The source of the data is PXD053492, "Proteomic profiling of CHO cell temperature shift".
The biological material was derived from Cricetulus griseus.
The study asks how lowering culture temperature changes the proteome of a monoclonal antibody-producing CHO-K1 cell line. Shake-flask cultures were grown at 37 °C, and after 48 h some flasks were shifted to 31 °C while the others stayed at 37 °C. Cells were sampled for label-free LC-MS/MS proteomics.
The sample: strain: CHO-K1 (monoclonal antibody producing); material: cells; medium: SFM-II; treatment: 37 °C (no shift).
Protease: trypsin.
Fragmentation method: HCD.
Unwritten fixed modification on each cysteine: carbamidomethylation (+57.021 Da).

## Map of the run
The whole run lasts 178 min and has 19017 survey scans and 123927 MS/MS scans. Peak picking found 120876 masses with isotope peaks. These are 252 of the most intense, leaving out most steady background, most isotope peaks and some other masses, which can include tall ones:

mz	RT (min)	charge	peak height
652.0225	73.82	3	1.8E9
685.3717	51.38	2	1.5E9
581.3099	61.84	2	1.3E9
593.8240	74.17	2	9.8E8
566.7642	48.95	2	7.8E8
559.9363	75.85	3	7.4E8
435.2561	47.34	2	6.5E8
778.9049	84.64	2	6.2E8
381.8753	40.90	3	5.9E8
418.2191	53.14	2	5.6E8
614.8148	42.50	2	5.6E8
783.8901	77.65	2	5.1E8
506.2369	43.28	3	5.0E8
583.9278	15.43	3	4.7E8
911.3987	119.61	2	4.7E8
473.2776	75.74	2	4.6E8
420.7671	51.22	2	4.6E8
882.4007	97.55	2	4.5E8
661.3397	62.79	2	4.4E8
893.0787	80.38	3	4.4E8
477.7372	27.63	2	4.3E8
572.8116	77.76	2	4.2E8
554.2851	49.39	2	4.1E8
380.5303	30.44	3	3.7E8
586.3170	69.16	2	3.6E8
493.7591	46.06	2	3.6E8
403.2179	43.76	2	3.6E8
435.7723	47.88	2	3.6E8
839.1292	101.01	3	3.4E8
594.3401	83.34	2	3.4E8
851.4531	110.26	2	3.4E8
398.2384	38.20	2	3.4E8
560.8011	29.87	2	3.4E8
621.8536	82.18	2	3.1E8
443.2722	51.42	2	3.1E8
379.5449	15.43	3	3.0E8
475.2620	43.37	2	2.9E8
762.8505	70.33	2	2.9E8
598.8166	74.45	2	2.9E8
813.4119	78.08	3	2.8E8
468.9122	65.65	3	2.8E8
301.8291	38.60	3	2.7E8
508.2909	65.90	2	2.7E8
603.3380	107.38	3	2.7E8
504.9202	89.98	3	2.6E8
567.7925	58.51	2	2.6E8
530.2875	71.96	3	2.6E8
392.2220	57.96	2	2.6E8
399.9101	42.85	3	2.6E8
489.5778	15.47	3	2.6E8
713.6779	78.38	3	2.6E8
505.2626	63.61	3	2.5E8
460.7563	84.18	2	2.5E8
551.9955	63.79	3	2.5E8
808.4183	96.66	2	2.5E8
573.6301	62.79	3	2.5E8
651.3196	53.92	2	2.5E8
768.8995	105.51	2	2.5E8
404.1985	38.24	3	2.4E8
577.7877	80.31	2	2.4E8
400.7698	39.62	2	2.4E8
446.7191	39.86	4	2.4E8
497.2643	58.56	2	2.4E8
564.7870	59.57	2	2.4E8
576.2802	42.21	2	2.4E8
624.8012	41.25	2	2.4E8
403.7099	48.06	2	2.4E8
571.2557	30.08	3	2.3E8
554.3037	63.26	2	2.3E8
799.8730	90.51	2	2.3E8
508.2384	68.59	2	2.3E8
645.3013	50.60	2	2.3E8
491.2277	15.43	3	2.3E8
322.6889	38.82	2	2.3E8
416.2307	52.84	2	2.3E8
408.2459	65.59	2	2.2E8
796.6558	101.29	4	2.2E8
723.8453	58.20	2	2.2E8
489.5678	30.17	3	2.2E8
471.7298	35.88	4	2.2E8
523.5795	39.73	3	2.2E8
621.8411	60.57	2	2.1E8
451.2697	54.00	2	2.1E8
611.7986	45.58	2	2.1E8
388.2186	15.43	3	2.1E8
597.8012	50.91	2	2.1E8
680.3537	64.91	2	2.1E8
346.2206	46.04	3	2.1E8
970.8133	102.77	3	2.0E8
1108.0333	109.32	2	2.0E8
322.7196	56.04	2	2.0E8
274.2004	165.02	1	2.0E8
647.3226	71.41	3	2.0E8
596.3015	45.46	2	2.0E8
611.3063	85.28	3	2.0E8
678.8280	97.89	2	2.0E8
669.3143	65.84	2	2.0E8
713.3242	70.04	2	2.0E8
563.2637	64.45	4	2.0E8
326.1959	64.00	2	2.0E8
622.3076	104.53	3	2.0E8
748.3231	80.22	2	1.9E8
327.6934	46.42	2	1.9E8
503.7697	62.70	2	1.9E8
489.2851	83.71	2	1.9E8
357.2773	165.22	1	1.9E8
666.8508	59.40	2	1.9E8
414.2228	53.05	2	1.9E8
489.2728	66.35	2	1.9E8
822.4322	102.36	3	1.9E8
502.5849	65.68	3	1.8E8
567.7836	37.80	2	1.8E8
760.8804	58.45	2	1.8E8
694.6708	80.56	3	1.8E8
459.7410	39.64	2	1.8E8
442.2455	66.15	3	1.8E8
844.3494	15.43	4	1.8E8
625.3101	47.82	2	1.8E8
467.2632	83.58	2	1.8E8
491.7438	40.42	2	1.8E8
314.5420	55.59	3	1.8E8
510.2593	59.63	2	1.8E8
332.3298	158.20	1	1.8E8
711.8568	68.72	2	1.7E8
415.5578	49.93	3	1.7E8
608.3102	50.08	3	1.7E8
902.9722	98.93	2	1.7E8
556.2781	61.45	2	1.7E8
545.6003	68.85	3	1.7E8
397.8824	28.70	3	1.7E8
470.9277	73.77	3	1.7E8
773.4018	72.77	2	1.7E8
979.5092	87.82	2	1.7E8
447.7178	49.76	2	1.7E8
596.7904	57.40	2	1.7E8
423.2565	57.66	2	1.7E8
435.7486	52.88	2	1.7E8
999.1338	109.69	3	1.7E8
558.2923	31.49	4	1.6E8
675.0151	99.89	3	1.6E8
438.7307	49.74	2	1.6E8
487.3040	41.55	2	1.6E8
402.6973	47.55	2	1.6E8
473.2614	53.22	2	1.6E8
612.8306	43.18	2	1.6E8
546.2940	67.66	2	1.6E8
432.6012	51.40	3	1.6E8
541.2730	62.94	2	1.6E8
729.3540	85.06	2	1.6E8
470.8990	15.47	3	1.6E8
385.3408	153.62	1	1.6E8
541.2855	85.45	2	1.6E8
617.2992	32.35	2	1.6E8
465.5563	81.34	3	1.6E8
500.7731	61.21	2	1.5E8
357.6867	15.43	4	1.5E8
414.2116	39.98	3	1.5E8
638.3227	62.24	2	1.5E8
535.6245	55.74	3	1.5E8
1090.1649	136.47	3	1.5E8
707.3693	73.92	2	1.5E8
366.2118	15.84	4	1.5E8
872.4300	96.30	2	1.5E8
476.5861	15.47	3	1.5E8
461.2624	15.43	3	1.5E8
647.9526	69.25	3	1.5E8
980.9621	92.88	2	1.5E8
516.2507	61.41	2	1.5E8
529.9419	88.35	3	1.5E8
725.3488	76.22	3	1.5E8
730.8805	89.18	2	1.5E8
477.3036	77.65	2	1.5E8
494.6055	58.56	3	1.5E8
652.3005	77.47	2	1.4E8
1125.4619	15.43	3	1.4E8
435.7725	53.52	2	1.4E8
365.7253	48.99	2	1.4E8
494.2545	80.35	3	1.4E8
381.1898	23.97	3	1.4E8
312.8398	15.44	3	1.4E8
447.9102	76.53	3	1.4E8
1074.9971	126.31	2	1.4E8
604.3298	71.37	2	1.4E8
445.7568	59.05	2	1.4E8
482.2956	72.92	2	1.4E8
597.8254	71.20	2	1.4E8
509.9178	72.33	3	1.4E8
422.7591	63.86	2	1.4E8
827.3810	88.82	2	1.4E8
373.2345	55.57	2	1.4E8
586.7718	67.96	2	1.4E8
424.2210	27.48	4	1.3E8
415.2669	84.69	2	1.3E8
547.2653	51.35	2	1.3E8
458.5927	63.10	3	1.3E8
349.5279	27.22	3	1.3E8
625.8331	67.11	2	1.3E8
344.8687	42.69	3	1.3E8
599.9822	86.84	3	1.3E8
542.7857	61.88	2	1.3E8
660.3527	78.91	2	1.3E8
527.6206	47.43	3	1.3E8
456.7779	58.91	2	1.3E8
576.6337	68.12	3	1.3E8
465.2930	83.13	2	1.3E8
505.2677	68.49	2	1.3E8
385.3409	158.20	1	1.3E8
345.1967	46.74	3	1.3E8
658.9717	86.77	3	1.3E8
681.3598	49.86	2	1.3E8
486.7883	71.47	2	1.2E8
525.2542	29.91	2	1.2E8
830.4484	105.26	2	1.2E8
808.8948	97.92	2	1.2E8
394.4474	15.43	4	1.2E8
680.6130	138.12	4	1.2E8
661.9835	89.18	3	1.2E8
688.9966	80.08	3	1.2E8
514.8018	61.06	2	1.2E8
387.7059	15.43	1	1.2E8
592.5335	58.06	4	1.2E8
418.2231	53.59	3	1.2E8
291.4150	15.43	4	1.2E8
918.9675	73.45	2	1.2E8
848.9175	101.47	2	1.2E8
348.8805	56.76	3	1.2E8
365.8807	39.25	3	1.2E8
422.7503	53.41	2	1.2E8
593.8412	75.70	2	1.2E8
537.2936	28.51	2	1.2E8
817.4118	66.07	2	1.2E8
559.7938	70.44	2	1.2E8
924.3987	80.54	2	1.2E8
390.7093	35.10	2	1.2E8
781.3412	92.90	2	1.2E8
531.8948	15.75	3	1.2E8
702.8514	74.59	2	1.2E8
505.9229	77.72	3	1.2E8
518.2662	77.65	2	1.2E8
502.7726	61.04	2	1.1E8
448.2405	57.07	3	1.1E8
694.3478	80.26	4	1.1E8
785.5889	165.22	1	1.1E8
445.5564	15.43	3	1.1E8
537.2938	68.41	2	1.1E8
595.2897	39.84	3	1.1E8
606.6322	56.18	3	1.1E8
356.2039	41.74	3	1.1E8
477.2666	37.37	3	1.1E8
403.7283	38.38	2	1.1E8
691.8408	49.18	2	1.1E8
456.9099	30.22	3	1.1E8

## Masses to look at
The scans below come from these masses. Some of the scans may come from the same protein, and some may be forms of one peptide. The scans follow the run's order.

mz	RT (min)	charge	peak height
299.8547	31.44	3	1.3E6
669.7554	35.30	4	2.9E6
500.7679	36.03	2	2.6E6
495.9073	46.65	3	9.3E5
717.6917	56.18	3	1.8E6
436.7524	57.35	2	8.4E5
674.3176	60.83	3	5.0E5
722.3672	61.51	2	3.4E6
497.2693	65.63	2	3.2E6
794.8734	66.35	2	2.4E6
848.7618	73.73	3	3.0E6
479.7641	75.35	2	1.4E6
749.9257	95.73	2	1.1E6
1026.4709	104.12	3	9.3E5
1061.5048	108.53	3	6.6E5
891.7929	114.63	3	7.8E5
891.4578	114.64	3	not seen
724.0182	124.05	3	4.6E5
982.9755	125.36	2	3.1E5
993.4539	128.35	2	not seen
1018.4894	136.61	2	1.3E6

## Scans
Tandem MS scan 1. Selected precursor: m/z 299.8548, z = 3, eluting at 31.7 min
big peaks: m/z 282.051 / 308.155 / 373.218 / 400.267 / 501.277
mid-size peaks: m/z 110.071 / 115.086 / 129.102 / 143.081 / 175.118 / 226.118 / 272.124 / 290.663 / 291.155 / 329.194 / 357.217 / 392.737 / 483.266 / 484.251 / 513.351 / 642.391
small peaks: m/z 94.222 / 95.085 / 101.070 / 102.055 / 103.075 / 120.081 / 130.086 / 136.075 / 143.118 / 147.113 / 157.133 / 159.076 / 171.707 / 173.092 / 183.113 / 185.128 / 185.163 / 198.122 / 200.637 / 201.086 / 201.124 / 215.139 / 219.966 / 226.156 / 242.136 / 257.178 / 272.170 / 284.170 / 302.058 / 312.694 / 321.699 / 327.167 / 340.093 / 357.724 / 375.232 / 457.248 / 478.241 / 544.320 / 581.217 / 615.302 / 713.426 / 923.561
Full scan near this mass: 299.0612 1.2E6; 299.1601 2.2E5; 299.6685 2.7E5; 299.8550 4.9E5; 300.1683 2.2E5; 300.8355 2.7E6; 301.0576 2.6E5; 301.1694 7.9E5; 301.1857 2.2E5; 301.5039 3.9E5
Rank 1: IAAEIPKR
Certainty: 0.99
Source protein: KDEL motif-containing protein 1 (H671_2g5847, A0A061IJC9)
Peaks accounted for: 102.055 is E immonium, 157.133 is a2, 175.118 is y1, 185.128 is b2, 200.637 is y3++, 257.178 is y4++, 272.124 is internal AAE, 312.694 is y5-H2O++, 321.699 is y5++, 357.217 is y6++, 392.737 is y7++, 400.267 is y3, 513.351 is y4, 642.391 is y5, 713.426 is y6

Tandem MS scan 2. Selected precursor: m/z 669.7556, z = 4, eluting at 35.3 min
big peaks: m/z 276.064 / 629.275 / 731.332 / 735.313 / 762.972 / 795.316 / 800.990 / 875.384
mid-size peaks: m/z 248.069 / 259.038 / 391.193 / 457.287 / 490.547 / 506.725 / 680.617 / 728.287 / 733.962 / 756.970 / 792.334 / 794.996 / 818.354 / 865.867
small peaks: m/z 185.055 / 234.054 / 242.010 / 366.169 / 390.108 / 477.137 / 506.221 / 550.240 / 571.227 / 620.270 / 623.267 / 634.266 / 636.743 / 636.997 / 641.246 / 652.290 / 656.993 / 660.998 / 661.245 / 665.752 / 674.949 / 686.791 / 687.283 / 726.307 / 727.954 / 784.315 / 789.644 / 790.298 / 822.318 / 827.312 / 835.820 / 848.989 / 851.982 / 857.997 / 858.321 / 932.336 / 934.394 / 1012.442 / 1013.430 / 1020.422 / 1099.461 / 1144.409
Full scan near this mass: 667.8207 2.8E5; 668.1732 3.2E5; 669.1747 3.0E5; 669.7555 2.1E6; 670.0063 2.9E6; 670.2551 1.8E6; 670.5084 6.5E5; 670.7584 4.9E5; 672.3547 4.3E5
Rank 1: DCNSCGDHFNPDGTSHGSPQDTDR
Certainty: 0.99
Source protein: Copper chaperone for superoxide dismutase (Ccs, G3I4K4)
Peaks accounted for: 248.069 is a2, 276.064 is b2, 366.169 is y6++, 390.108 is b3, 391.193 is y3, 477.137 is b4, 490.547 is y14+++, 506.221 is y4, 506.725 is y9++, 550.240 is y10++, 620.270 is y12-H2O++, 623.267 is y17+++, 629.275 is y12++, 680.617 is y19+++, 686.791 is y13++, 726.307 is y14-H2O++, 731.332 is y6, 733.962 is y20+++, 735.313 is y14++, 762.972 is y21+++, 792.334 is y15++, 800.990 is y22+++, 818.354 is y7, 865.867 is y16++, 875.384 is y8, 934.394 is y17++, 1012.442 is y9, 1020.422 is y19++

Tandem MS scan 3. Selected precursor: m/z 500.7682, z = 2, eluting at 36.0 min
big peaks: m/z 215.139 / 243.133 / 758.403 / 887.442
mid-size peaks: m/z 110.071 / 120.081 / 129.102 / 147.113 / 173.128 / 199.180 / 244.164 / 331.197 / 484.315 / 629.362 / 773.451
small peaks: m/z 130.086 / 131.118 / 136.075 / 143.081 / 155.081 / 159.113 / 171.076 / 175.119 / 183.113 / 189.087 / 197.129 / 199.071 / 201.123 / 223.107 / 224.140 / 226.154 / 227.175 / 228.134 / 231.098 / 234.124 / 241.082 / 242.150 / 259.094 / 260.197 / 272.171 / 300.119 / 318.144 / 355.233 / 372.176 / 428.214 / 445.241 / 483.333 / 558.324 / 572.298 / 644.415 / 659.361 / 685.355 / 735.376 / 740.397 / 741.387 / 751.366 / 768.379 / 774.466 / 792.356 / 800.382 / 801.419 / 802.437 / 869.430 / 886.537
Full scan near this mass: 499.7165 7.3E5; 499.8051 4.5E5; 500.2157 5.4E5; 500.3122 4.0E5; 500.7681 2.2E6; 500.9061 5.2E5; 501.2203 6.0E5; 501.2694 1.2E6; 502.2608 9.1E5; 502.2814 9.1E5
Rank 1: IEEALNSPK
Certainty: 0.99
Source protein: Receptor-type tyrosine-protein phosphatase alpha (I79_005039, G3H444)
Peaks accounted for: 129.102 is y1-H2O, 130.086 is y1-NH3, 147.113 is y1, 215.139 is a2, 226.154 is y2-H2O, 228.134 is internal LN, 231.098 is internal EE-CO, 241.082 is internal EE-H2O, 243.133 is b2, 244.164 is y2, 259.094 is internal EE, 331.197 is y3, 372.176 is b3, 428.214 is y4-NH3, 445.241 is y4, 558.324 is y5, 629.362 is y6, 740.397 is y7-H2O, 758.403 is y7, 869.430 is y8-H2O, 887.442 is y8

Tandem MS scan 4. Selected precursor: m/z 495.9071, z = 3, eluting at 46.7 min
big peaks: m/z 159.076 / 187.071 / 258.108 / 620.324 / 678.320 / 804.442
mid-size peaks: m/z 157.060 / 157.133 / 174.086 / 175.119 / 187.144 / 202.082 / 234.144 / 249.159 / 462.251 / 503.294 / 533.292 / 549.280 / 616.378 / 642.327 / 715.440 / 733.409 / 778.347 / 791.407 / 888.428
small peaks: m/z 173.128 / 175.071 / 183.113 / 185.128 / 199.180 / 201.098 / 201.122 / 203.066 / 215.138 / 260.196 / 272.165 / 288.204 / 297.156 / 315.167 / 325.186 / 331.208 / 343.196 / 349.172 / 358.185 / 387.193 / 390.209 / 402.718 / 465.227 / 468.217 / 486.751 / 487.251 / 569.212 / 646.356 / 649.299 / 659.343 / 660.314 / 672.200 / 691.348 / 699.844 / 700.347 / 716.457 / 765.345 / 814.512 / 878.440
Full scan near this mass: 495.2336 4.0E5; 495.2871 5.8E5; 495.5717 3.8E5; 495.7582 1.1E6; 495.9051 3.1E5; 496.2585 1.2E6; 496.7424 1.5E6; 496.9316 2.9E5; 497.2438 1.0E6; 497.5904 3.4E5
Rank 1: SDCGDHVVIINTR
Certainty: 0.90
Source protein: Large ribosomal subunit protein uL13m (Mrpl13, A0A8C2MFF2)
Peaks accounted for: 175.071 is a2, 175.119 is y1, 203.066 is b2, 390.209 is y3, 503.294 is y4, 616.378 is y5, 642.327 is y11++, 672.200 is b6, 699.844 is y12++, 700.347 is y12++ 13C, 715.440 is y6, 814.512 is y7

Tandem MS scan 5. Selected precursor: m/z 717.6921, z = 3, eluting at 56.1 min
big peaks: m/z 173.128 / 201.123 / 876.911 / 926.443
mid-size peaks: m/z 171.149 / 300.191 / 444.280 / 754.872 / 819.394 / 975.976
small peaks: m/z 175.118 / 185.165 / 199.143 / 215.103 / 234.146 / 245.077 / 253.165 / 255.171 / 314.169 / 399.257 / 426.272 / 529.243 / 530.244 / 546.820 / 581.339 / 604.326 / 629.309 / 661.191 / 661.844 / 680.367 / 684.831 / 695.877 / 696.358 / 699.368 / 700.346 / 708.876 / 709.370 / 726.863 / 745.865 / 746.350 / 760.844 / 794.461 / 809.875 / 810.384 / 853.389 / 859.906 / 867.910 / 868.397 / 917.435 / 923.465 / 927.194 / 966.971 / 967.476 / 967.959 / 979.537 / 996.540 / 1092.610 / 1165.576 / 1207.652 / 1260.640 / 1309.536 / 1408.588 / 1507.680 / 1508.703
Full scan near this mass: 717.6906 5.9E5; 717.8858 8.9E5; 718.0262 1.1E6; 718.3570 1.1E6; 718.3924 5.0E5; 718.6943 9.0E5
Rank 1: SLVVDEGEDDLGQGRHPLSK
Certainty: 0.99
Source protein: Copper chaperone for superoxide dismutase (Ccs, G3I4K4)
Peaks accounted for: 171.149 is internal VV-CO, 173.128 is a2, 199.143 is internal VV, 201.123 is b2, 215.103 is internal VD, 234.146 is y2, 245.077 is internal DE, 300.191 is b3, 314.169 is internal VVD, 399.257 is b4, 426.272 is y4-H2O, 444.280 is y4, 546.820 is y10++, 581.339 is y5, 604.326 is y11++, 661.844 is y12++, 700.346 is b7, 745.865 is y14-H2O++, 754.872 is y14++, 794.461 is y7, 810.384 is y15-H2O++, 819.394 is y15++, 867.910 is y16-H2O++, 868.397 is y16-NH3++, 876.911 is y16++, 917.435 is y17-H2O++, 926.443 is y17++, 966.971 is y18-H2O++, 967.476 is y18-NH3++, 975.976 is y18++, 979.537 is y9, 1092.610 is y10, 1207.652 is y11

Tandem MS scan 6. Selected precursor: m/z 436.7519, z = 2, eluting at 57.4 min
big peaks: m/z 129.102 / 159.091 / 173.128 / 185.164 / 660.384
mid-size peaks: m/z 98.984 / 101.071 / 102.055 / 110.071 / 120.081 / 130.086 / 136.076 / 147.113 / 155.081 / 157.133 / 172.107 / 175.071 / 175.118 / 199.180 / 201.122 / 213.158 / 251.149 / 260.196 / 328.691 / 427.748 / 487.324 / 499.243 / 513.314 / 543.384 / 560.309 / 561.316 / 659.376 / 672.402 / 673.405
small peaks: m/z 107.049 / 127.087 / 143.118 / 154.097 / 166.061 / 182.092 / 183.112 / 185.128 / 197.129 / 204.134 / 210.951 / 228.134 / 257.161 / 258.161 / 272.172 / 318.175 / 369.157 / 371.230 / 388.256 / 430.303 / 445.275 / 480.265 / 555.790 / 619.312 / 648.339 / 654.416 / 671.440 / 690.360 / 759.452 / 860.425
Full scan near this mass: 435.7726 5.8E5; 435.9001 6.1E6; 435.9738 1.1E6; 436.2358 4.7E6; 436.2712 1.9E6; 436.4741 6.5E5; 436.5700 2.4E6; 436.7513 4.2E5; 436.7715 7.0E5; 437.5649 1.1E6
Rank 1: QAWVQLK
Certainty: 0.99
Source protein: Receptor-type tyrosine-protein phosphatase alpha (I79_005039, G3H444)
Peaks accounted for: 101.071 is a1, 129.102 is y1-H2O, 130.086 is y1-NH3, 147.113 is y1, 159.091 is W immonium, 172.107 is a2, 182.092 is b2-H2O, 260.196 is y2, 328.691 is y5-NH3++, 369.157 is b3-NH3, 371.230 is y3-NH3, 388.256 is y3, 427.748 is precursor-H2O++, 487.324 is y4, 673.405 is y5

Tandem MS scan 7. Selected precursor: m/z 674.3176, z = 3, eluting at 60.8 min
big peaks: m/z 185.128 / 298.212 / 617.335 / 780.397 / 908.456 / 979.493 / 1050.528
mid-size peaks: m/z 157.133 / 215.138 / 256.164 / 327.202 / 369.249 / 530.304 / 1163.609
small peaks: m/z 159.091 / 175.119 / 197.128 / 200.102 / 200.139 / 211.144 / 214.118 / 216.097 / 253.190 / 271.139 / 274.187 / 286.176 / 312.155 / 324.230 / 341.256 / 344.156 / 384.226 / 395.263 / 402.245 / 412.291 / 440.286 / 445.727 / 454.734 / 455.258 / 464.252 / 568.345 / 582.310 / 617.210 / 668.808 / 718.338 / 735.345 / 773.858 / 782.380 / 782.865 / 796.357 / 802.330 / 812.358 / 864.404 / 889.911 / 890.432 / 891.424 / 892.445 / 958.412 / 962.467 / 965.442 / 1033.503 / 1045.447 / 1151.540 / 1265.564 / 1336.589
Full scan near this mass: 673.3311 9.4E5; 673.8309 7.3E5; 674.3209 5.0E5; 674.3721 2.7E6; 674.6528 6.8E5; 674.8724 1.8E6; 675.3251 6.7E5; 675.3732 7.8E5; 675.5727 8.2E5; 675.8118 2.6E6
Rank 1: EISQQVANWTEDEDTKK
Certainty: 0.90
Source protein: Peroxisomal N(1)-acetyl-spermine/spermidine oxidase (Paox, A0A9J7FTU9)
Peaks accounted for: 159.091 is W immonium, 215.138 is a2, 312.155 is b3-H2O, 668.808 is y11++, 718.338 is y12++, 735.345 is y6, 773.858 is y13-NH3++, 782.380 is y13++, 864.404 is y7, 889.911 is y15++, 965.442 is y8, 1151.540 is y9, 1265.564 is y10, 1336.589 is y11
Probable co-eluting peptide: ALIAAQYSGAQVR (2+, m/z 674.37): 175.119 is y1, 185.128 is b2, 274.187 is y2, 298.212 is b3, 369.249 is b4, 402.245 is y3, 440.286 is b5, 530.304 is y5, 568.345 is b6, 617.335 is y6, 780.397 is y7, 908.456 is y8, 979.493 is y9, 1050.528 is y10, 1163.609 is y11

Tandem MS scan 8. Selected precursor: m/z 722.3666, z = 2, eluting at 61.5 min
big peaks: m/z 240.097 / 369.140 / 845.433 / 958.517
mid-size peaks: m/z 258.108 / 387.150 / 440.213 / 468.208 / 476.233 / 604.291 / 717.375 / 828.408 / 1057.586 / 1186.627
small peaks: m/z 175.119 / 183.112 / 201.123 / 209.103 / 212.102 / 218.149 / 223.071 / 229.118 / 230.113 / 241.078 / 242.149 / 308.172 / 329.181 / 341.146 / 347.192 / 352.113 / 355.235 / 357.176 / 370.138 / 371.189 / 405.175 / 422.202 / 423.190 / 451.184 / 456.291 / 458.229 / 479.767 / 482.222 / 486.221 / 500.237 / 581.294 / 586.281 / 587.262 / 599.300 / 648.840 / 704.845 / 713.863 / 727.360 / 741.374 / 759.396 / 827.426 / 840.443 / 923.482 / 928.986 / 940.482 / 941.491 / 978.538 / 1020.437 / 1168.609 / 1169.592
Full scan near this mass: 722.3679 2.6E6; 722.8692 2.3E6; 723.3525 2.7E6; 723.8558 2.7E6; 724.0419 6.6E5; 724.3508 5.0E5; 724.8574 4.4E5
Rank 1: EQEVLQLQEEAK
Certainty: 0.99
Source protein: Receptor-type tyrosine-protein phosphatase alpha (I79_005039, G3H444)
Peaks accounted for: 201.123 is y2-NH3, 218.149 is y2, 229.118 is internal EV, 230.113 is a2, 240.097 is b2-H2O, 242.149 is internal LQ, 258.108 is b2, 329.181 is y3-H2O, 347.192 is y3, 355.235 is internal LQL, 357.176 is internal QEV, 369.140 is b3-H2O, 371.189 is internal LQE, 387.150 is b3, 468.208 is b4-H2O, 476.233 is y4, 479.767 is y8++, 486.221 is b4, 500.237 is internal LQEE, 581.294 is b5-H2O, 586.281 is y5-H2O, 587.262 is y5-NH3, 599.300 is b5, 604.291 is y5, 648.840 is y11-H2O++, 717.375 is y6, 727.360 is b6, 827.426 is y7-H2O, 828.408 is y7-NH3, 840.443 is b7, 845.433 is y7, 941.491 is y8-NH3, 958.517 is y8, 1057.586 is y9, 1168.609 is y10-H2O, 1169.592 is y10-NH3, 1186.627 is y10

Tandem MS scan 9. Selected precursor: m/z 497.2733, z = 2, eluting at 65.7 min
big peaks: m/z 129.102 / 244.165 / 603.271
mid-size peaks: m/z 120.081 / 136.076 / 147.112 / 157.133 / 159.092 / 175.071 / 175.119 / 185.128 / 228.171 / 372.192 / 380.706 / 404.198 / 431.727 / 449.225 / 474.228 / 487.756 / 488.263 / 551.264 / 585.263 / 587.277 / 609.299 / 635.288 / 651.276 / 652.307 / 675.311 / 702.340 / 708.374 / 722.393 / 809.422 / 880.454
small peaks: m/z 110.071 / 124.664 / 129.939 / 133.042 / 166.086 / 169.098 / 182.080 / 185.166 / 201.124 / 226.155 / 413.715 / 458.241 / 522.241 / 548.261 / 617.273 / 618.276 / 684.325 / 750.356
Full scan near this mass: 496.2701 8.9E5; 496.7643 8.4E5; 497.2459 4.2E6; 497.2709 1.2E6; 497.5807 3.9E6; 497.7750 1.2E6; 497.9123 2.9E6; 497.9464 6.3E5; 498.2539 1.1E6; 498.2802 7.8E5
Rank 1: LATYGMLPK
Certainty: 0.99
Source protein: Large ribosomal subunit protein uL13m (Mrpl13, A0A8C2MFF2)
Peaks accounted for: 129.102 is y1-H2O, 136.076 is Y immonium, 147.112 is y1, 157.133 is a2, 185.128 is b2, 226.155 is y2-H2O, 244.165 is y2, 431.727 is y8-H2O++, 708.374 is y6, 809.422 is y7, 880.454 is y8

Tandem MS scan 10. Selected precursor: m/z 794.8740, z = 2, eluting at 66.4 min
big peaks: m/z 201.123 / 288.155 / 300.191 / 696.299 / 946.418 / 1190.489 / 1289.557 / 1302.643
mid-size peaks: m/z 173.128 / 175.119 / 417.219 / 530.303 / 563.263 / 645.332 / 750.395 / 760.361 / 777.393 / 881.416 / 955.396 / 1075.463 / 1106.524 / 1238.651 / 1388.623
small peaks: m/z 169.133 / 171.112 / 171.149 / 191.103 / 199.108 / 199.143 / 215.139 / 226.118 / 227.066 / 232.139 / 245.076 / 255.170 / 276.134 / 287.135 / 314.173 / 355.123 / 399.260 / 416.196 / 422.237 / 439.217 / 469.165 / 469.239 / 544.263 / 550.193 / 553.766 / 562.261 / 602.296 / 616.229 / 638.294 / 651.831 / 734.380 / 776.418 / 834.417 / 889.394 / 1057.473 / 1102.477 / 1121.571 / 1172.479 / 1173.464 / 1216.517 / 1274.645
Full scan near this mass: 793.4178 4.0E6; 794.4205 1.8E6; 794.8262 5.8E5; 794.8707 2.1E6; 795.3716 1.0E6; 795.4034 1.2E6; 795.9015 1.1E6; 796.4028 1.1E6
Against scan 5, the neutral mass is about 562.32 Da lighter. Recurring here: scan 5's b2, b3 and b4. Moved by the same mass: scan 5's y7 to 232.139 (y2 here), y9 to 417.219 (y4 here), y11 to 645.332 (y6 here).
Rank 1: SLVVDEGEDDLGQGR
Certainty: 0.99
Source protein: Copper chaperone for superoxide dismutase (Ccs, G3I4K4)
Peaks accounted for: 171.112 is internal LG, 171.149 is internal VV-CO, 173.128 is a2, 175.119 is y1, 199.143 is internal VV, 201.123 is b2, 227.066 is internal DE-H2O, 232.139 is y2, 245.076 is internal DE, 300.191 is b3, 314.173 is internal VVD, 399.260 is b4, 417.219 is y4, 530.303 is y5, 645.332 is y6, 760.361 is y7, 889.394 is y8, 946.418 is y9, 1075.463 is y10, 1172.479 is y11-H2O, 1173.464 is y11-NH3, 1190.489 is y11, 1289.557 is y12, 1388.623 is y13
Probable co-eluting peptide: GGKPEPPAM[+15.9949]PQPVPTA (2+, m/z 795.40): 191.103 is y2, 288.155 is y3, 469.239 is b5, 734.380 is b8, 881.416 is b9, 1106.524 is b11, 1302.643 is b13

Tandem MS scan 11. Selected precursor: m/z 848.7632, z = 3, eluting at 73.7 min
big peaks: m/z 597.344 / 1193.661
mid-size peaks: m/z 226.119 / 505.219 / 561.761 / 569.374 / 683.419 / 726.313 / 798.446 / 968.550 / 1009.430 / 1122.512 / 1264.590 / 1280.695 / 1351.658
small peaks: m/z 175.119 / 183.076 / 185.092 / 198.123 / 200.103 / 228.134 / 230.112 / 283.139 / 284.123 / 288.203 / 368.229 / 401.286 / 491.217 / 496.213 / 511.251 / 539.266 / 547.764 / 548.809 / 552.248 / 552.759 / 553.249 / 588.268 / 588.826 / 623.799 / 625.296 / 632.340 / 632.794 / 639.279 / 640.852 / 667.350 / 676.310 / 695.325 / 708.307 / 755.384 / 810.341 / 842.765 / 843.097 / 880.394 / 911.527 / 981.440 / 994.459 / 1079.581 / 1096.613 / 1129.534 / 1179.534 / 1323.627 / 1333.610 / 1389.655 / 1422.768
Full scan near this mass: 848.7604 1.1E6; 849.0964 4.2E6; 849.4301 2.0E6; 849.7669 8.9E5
Rank 1: AQSQHSSPGEIAASPQGLDNPALLR
Certainty: 0.99
Source protein: DNA-damage inducible protein 2 (LOC100753562, A0A8C2QPC3)
Peaks accounted for: 175.119 is y1, 183.076 is b2-NH3, 185.092 is internal SP, 198.123 is internal PQ-CO, 200.103 is b2, 226.119 is internal PQ, 230.112 is internal AAS, 283.139 is internal PQG, 284.123 is internal PGE, 288.203 is y2, 401.286 is y3, 496.213 is b10-H2O++, 505.219 is b10++, 511.251 is internal PQGLD, 548.809 is y10++, 552.248 is b5, 552.759 is b11-H2O++, 553.249 is b11-NH3++, 561.761 is b11++, 569.374 is y5, 588.826 is y11-NH3++, 623.799 is b13-H2O++, 625.296 is internal PQGLDN, 632.340 is y12-NH3++, 632.794 is b13++, 639.279 is b6, 640.852 is y12++, 676.310 is b14++, 683.419 is y6, 708.307 is b7-H2O, 726.313 is b7, 798.446 is y7, 842.765 is precursor-H2O+++, 843.097 is precursor-H2O+++ 13C, 880.394 is b9, 911.527 is y8, 968.550 is y9, 981.440 is a10, 1009.430 is b10, 1079.581 is y10-NH3, 1096.613 is y10, 1122.512 is b11, 1193.661 is y11, 1264.590 is b13, 1280.695 is y12, 1333.610 is b14-H2O, 1422.768 is y14

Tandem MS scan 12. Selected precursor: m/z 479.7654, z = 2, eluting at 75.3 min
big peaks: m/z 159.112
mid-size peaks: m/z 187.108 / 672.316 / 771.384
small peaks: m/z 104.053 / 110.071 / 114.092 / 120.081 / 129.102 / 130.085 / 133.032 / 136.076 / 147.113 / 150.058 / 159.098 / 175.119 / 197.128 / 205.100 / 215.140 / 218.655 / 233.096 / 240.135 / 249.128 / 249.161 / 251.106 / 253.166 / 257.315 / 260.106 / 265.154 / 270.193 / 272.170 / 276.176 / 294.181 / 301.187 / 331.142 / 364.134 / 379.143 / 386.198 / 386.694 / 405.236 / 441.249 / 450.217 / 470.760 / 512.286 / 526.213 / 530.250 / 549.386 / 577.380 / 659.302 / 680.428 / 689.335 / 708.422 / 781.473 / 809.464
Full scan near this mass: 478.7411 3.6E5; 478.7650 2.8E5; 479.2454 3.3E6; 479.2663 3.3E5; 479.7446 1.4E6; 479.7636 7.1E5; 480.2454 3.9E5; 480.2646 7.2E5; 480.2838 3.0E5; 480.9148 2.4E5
Rank 1: LRPPIMTM
Certainty: 0.95
Source protein: Lanosterol 14-alpha demethylase (LOC100762189, G3GXG4)
Peaks accounted for: 104.053 is M immonium, 150.058 is y1, 233.096 is y2-H2O, 251.106 is y2, 253.166 is b2-NH3, 270.193 is b2, 364.134 is y3-H2O, 405.236 is b7++, 470.760 is precursor-H2O++, 549.386 is a5, 577.380 is b5, 680.428 is a6, 689.335 is y6, 708.422 is b6, 781.473 is a7, 809.464 is b7

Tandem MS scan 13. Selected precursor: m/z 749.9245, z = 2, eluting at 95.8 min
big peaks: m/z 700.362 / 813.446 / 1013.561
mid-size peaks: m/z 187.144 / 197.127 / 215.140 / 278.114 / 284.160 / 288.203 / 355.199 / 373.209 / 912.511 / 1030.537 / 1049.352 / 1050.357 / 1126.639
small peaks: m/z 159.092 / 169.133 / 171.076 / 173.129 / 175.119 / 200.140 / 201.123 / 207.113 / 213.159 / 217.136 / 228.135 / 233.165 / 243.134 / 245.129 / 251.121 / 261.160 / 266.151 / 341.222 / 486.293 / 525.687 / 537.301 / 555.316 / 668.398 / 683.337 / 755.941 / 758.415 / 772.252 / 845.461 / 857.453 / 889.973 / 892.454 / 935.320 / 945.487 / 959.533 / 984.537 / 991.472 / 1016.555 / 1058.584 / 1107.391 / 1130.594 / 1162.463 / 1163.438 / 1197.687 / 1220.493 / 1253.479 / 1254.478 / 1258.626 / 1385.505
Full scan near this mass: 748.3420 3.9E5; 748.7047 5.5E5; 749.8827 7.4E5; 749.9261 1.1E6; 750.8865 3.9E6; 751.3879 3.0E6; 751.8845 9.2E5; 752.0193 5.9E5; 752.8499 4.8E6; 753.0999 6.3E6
Rank 1: LSTAITVLPLEEGR
Certainty: 0.99
Source protein: Pleckstrin homology-like domain family B member 1 (Phldb1, A0A8C2N012)
Peaks accounted for: 173.129 is a2, 175.119 is y1, 187.144 is internal IT-CO, 197.127 is internal IT-H2O, 201.123 is b2, 213.159 is internal VL, 215.140 is internal IT, 243.134 is internal LE, 284.160 is b3-H2O, 355.199 is b4-H2O, 373.209 is b4, 486.293 is b5, 555.316 is y10-NH3++, 668.398 is b7-H2O, 683.337 is y6-NH3, 700.362 is y6, 813.446 is y7, 912.511 is y8, 1013.561 is y9, 1126.639 is y10, 1197.687 is y11

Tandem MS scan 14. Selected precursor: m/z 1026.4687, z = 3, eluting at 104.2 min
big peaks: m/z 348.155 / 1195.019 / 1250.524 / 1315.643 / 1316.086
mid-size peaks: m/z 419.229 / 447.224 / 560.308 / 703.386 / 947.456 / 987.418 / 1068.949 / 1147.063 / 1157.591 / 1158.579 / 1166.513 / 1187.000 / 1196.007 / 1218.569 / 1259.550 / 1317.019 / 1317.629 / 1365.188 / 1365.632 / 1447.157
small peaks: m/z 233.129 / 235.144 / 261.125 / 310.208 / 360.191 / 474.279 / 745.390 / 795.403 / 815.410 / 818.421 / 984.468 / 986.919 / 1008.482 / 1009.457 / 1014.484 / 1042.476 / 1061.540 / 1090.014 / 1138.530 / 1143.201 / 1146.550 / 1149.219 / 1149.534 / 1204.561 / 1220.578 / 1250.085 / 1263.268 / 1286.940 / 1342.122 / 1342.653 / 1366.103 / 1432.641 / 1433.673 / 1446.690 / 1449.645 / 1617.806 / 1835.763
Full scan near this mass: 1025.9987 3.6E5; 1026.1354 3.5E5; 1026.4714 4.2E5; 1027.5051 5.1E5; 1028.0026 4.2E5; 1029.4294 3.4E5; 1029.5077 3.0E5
Rank 1: SPYVLQ[+0.9840]GPVYHENCDCPLEDSAAWLR
Certainty: 0.55
Runners-up: SPYVLQGPVYHENCDCPLEDSAAWLR as its M+1 isotope [0.35]
A deamidated peptide is hard to tell from a heavier isotope of the unmodified one.
Source protein: KDEL motif-containing protein 1 (H671_2g5847, A0A061IJC9)
Peaks accounted for, assuming the first: 233.129 is internal PY-CO, 261.125 is internal PY, 348.155 is b3, 360.191 is internal PYV, 419.229 is a4, 447.224 is b4, 474.279 is y3, 560.308 is b5, 703.386 is y6, 818.421 is y7, 947.456 is y8, 986.919 is y16++, 987.418 is y16++ 13C, 1157.591 is y10, 1166.513 is y19++, 1195.019 is y20++, 1250.524 is y21-H2O++, 1259.550 is y21++, 1316.086 is y22++, 1317.629 is y11, 1365.632 is y23++, 1432.641 is y12, 1447.157 is y24++, 1835.763 is y15

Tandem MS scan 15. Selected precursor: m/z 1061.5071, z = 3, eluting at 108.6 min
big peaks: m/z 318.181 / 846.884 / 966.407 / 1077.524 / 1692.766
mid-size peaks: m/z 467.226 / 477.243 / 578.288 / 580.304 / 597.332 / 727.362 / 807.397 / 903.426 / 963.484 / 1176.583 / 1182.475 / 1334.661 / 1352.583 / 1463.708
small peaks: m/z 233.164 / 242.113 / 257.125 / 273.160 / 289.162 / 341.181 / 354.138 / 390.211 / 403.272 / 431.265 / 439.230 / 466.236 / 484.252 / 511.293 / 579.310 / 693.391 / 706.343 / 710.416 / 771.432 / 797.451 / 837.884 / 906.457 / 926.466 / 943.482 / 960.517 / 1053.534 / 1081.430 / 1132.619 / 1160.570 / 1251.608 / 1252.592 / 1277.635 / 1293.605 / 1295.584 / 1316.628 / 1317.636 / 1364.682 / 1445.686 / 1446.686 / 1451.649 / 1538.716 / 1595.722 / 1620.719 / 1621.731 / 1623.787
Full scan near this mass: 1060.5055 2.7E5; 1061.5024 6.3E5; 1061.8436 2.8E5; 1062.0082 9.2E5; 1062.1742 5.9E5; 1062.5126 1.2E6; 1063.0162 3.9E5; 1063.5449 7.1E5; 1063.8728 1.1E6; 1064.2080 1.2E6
Rank 1: QQNLILSYAEDETDVEGTVNGVTQTSTGGR
Certainty: 0.99
Source protein: DnaJ homolog subfamily A member 3, mitochondrial (Dnaja3, A0A8C2QMJ0)
Peaks accounted for: 257.125 is b2, 289.162 is y3, 354.138 is b3-NH3, 390.211 is y4, 466.236 is b4-H2O, 467.226 is b4-NH3, 477.243 is y5, 484.252 is b4, 578.288 is y6, 580.304 is b5-NH3, 597.332 is b5, 693.391 is b6-NH3, 706.343 is y7, 710.416 is b6, 797.451 is b7, 807.397 is y8, 906.457 is y9, 943.482 is b8-NH3, 960.517 is b8, 963.484 is y10, 1077.524 is y11, 1176.583 is y12, 1277.635 is y13, 1293.605 is y25++, 1317.636 is y14-NH3, 1334.661 is y14, 1445.686 is y15-H2O, 1446.686 is y15-NH3, 1463.708 is y15, 1620.719 is b14, 1621.731 is b14 13C

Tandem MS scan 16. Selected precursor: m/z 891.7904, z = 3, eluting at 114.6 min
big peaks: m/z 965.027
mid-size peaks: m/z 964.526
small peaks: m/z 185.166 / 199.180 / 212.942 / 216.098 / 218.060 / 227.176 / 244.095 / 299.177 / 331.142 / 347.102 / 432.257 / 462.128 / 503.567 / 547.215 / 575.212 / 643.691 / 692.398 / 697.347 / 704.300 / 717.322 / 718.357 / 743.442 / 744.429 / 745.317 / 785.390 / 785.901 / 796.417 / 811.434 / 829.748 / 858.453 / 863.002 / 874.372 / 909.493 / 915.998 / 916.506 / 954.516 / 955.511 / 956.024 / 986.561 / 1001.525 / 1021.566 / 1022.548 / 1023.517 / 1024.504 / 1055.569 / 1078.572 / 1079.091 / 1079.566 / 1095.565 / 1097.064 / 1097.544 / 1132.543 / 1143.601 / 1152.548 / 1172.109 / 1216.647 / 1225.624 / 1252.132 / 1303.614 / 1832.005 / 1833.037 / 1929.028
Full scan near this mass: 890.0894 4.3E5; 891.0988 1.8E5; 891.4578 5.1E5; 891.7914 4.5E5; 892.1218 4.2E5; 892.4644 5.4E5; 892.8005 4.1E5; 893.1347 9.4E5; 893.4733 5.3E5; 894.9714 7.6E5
Rank 1: AVCGEDLPPLTYEQ[+0.9840]LKDLNLLDR
Certainty: 0.75
Runners-up: AVCGEDLPPLTYEQLKDLN[+0.9840]LLDR [0.10]; something unlisted [0.15]
The doubt is over which residue is modified.
Source protein: Lanosterol 14-alpha demethylase (LOC100762189, G3GXG4), if the peptide is right
Peaks accounted for, assuming the first: 199.180 is internal LL-CO, 218.060 is internal CG, 227.176 is internal LL, 331.142 is b3, 347.102 is internal CGE, 462.128 is internal CGED, 717.322 is a7, 743.442 is y6, 745.317 is b7, 811.434 is y13++, 858.453 is y7, 916.506 is y15++, 956.024 is y16-H2O++, 965.027 is y16++, 986.561 is y8, 1021.566 is y17++, 1079.091 is y18++, 1143.601 is y19++, 1172.109 is y20++, 1252.132 is y21++, 1832.005 is y15, 1929.028 is y16

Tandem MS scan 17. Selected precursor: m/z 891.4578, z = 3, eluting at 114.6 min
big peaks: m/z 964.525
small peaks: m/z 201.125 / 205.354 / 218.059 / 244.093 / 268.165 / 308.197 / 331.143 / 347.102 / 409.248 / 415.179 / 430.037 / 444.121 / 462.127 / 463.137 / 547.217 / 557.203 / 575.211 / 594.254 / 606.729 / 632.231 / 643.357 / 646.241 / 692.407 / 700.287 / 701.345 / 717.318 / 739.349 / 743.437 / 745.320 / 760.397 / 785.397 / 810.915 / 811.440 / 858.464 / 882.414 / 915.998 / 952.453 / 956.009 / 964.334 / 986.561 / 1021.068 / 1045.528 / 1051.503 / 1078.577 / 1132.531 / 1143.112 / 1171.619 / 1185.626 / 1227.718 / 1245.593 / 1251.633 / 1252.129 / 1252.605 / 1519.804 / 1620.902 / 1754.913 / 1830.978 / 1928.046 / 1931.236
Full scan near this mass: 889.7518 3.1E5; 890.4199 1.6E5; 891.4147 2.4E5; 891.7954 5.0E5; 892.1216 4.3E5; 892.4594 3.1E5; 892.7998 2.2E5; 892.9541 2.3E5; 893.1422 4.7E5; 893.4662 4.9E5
Rank 1: AVCGEDLPPLTYEQLKDLNLLDR
Certainty: 0.99
Source protein: Lanosterol 14-alpha demethylase (LOC100762189, G3GXG4)
Peaks accounted for: 218.059 is internal CG, 308.197 is internal LPP, 331.143 is b3, 347.102 is internal CGE, 415.179 is internal GEDL, 462.127 is internal CGED, 632.231 is b6, 701.345 is internal PPLTYE, 717.318 is a7, 743.437 is y6, 745.320 is b7, 760.397 is y12++, 858.464 is y7, 915.998 is y15++, 956.009 is y16-NH3++, 964.525 is y16++, 986.561 is y8, 1021.068 is y17++, 1078.577 is y18++, 1143.112 is y19++, 1171.619 is y20++, 1227.718 is y10, 1251.633 is y21++, 1252.129 is y21++ 13C, 1519.804 is y12, 1830.978 is y15, 1928.046 is y16

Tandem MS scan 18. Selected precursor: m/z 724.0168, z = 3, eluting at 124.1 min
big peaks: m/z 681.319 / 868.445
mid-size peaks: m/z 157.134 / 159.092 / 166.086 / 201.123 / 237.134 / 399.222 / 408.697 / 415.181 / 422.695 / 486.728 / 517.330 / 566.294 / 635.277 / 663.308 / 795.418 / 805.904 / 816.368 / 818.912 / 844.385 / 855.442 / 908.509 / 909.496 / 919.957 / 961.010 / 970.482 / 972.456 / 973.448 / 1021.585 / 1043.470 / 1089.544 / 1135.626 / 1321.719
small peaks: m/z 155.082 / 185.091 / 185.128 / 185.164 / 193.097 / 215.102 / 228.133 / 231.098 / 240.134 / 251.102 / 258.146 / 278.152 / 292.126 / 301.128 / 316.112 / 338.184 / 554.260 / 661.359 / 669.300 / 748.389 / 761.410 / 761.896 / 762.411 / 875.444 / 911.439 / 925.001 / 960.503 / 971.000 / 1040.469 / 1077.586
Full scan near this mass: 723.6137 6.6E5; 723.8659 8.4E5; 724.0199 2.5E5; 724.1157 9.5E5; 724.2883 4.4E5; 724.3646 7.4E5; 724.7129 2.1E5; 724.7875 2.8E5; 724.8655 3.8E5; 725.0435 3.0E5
Rank 1: ETTEVDLLTKELEDFEMK
Certainty: 0.90
Source protein: ATP-binding cassette sub-family F member 2 (LOC100760577, A0A9J7H8T9)
Peaks accounted for: 231.098 is b2, 278.152 is y2, 554.260 is y4, 669.300 is y5, 748.389 is y12++, 805.904 is y13++, 855.442 is y14++, 911.439 is y15-NH3++, 919.957 is y15++, 970.482 is y16++, 1040.469 is y8
Probable co-eluting peptide: VHTVEDYQAIVDAEWNILYDKLEK (4+, m/z 723.62): 237.134 is b2, 338.184 is b3, 566.294 is b5, 681.319 is b6, 844.385 is b7, 908.509 is y7, 1321.719 is y10

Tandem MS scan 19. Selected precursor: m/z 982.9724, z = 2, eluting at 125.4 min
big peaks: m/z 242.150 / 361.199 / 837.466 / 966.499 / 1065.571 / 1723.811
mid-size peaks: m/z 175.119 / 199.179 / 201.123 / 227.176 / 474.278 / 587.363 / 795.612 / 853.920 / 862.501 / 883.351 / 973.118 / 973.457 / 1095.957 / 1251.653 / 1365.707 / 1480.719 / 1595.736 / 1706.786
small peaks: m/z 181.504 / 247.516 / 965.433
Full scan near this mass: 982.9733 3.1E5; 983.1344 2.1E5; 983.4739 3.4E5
Rank 1: LQQDDNWVESYLIWR
Certainty: 0.99
Source protein: Motile sperm domain-containing protein 2 isoform X2 (Mospd2, A0A9J7K2I2)
Peaks accounted for: 175.119 is y1, 199.179 is internal LI-CO, 227.176 is internal LI, 242.150 is b2, 361.199 is y2, 474.278 is y3, 587.363 is y4, 837.466 is y6, 883.351 is b7-NH3, 966.499 is y7, 1065.571 is y8, 1251.653 is y9, 1365.707 is y10, 1480.719 is y11, 1595.736 is y12, 1706.786 is y13-NH3, 1723.811 is y13

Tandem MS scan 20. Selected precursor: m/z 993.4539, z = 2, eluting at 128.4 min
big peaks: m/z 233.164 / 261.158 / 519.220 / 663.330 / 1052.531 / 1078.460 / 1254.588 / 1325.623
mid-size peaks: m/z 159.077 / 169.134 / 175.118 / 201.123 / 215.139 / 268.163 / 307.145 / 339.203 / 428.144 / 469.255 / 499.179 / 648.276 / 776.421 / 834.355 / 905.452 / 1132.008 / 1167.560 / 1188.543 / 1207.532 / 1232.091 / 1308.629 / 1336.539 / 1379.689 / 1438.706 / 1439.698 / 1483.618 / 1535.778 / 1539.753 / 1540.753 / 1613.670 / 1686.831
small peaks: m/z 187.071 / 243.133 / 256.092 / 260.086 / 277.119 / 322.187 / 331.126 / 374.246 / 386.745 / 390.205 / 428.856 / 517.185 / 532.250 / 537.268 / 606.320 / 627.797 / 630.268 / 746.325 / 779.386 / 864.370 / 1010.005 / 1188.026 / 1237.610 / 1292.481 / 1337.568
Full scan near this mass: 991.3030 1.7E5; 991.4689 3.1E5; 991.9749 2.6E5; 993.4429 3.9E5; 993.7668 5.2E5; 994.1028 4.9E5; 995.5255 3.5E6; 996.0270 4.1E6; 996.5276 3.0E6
Rank 1: IFLEFEEPFWEPDCK
Certainty: 0.99
Source protein: Peroxisomal N(1)-acetyl-spermine/spermidine oxidase (Paox, A0A9J7FTU9)
Peaks accounted for: 233.164 is a2, 261.158 is b2, 307.145 is y2, 374.246 is b3, 390.205 is internal FLE, 519.220 is y4, 537.268 is internal FLEF, 648.276 is y5, 779.386 is b6, 834.355 is y6, 1078.460 is y8, 1207.532 is y9, 1336.539 is y10, 1483.618 is y11
Probable co-eluting peptide: ASGDGESLDEDSEFTLASDFEIGHFFR (3+, m/z 993.43): 159.077 is b2, 175.118 is y1, 322.187 is y2, 331.126 is b4, 469.255 is y3, 517.185 is b6, 776.421 is y6, 1052.531 is y8, 1167.560 is y9, 1254.588 is y10, 1292.481 is b13, 1325.623 is y11, 1438.706 is y12, 1539.753 is y13, 1686.831 is y14

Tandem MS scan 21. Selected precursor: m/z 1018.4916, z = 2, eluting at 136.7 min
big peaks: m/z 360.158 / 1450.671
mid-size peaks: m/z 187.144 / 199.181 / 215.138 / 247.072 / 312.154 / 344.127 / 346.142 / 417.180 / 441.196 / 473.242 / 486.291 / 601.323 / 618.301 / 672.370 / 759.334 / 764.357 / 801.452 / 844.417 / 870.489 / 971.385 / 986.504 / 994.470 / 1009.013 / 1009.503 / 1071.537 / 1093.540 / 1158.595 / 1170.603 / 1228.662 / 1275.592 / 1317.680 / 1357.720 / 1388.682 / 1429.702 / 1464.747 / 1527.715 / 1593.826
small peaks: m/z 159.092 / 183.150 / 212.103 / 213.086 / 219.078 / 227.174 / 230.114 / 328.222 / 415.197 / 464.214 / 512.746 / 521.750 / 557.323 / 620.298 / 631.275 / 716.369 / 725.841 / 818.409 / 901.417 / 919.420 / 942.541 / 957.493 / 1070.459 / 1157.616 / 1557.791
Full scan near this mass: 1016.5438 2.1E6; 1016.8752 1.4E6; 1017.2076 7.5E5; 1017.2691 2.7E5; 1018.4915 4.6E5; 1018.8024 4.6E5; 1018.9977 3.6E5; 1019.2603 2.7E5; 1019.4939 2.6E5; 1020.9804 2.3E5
Rank 1: MPDVEFFVNLGDWPLEK
Certainty: 0.98
Source protein: KDEL motif-containing protein 1 (H671_2g5847, A0A061IJC9)
Peaks accounted for: 159.092 is W immonium, 344.127 is b3, 486.291 is y4, 672.370 is y5, 844.417 is y7, 957.493 is y8, 1071.537 is y9, 1170.603 is y10, 1317.680 is y11, 1464.747 is y12

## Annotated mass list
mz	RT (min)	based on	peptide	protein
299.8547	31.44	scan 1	IAAEIPKR	KDEL motif-containing protein 1 (A0A061IJC9)
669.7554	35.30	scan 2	DCNSCGDHFNPDGTSHGSPQDTDR	Ccs
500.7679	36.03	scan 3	IEEALNSPK	Receptor-type tyrosine-protein phosphatase alpha (G3H444)
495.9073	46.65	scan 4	SDCGDHVVIINTR	Mrpl13
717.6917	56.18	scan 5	SLVVDEGEDDLGQGRHPLSK	Ccs
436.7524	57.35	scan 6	QAWVQLK	Receptor-type tyrosine-protein phosphatase alpha (G3H444)
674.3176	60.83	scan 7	EISQQVANWTEDEDTKK	Paox
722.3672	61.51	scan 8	EQEVLQLQEEAK	Receptor-type tyrosine-protein phosphatase alpha (G3H444)
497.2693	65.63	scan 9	LATYGMLPK	Mrpl13
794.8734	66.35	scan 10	SLVVDEGEDDLGQGR	Ccs
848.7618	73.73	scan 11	AQSQHSSPGEIAASPQGLDNPALLR	DNA-damage inducible protein 2 (A0A8C2QPC3)
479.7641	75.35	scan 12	LRPPIMTM	Lanosterol 14-alpha demethylase (G3GXG4)
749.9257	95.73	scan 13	LSTAITVLPLEEGR	Phldb1
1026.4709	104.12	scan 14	SPYVLQ[+0.9840]GPVYHENCDCPLEDSAAWLR (uncertain)	KDEL motif-containing protein 1 (A0A061IJC9)
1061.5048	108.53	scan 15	QQNLILSYAEDETDVEGTVNGVTQTSTGGR	Dnaja3
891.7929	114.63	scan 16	AVCGEDLPPLTYEQ[+0.9840]LKDLNLLDR (uncertain)	Lanosterol 14-alpha demethylase (G3GXG4), if the peptide is right
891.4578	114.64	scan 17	AVCGEDLPPLTYEQLKDLNLLDR	Lanosterol 14-alpha demethylase (G3GXG4)
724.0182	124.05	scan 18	ETTEVDLLTKELEDFEMK	ATP-binding cassette sub-family F member 2 (A0A9J7H8T9)
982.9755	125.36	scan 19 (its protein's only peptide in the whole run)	LQQDDNWVESYLIWR	Mospd2 (rests on one peptide)
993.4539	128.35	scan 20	IFLEFEEPFWEPDCK	Paox
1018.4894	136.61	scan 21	MPDVEFFVNLGDWPLEK	KDEL motif-containing protein 1 (A0A061IJC9)

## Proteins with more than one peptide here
- Scans 1, 14 and 21: 3 peptides of KDEL motif-containing protein 1 (H671_2g5847, A0A061IJC9). These scans cover residues 124-149, 175-182 and 227-243 of its 951 residues.
- Scans 2, 5 and 10: 3 peptides of Copper chaperone for superoxide dismutase (Ccs, G3I4K4). These scans cover residues 140-163 and 197-216 of its 274 residues.
- Scans 3, 6 and 8: 3 peptides of Receptor-type tyrosine-protein phosphatase alpha (I79_005039, G3H444). These scans cover residues 1021-1039 and 1051-1059 of its 1074 residues.
- Scans 4 and 9: 2 peptides of Large ribosomal subunit protein uL13m (Mrpl13, A0A8C2MFF2). These scans cover residues 51-63 and 106-114 of its 178 residues.
- Scans 7 and 20: 2 peptides of Peroxisomal N(1)-acetyl-spermine/spermidine oxidase (Paox, A0A9J7FTU9). These scans cover residues 154-170 and 315-329 of its 503 residues.
- Scans 12 and 17: 2 peptides of Lanosterol 14-alpha demethylase (LOC100762189, G3GXG4). These scans cover residues 343-365 and 373-380 of its 503 residues. Scan 16 may belong here too.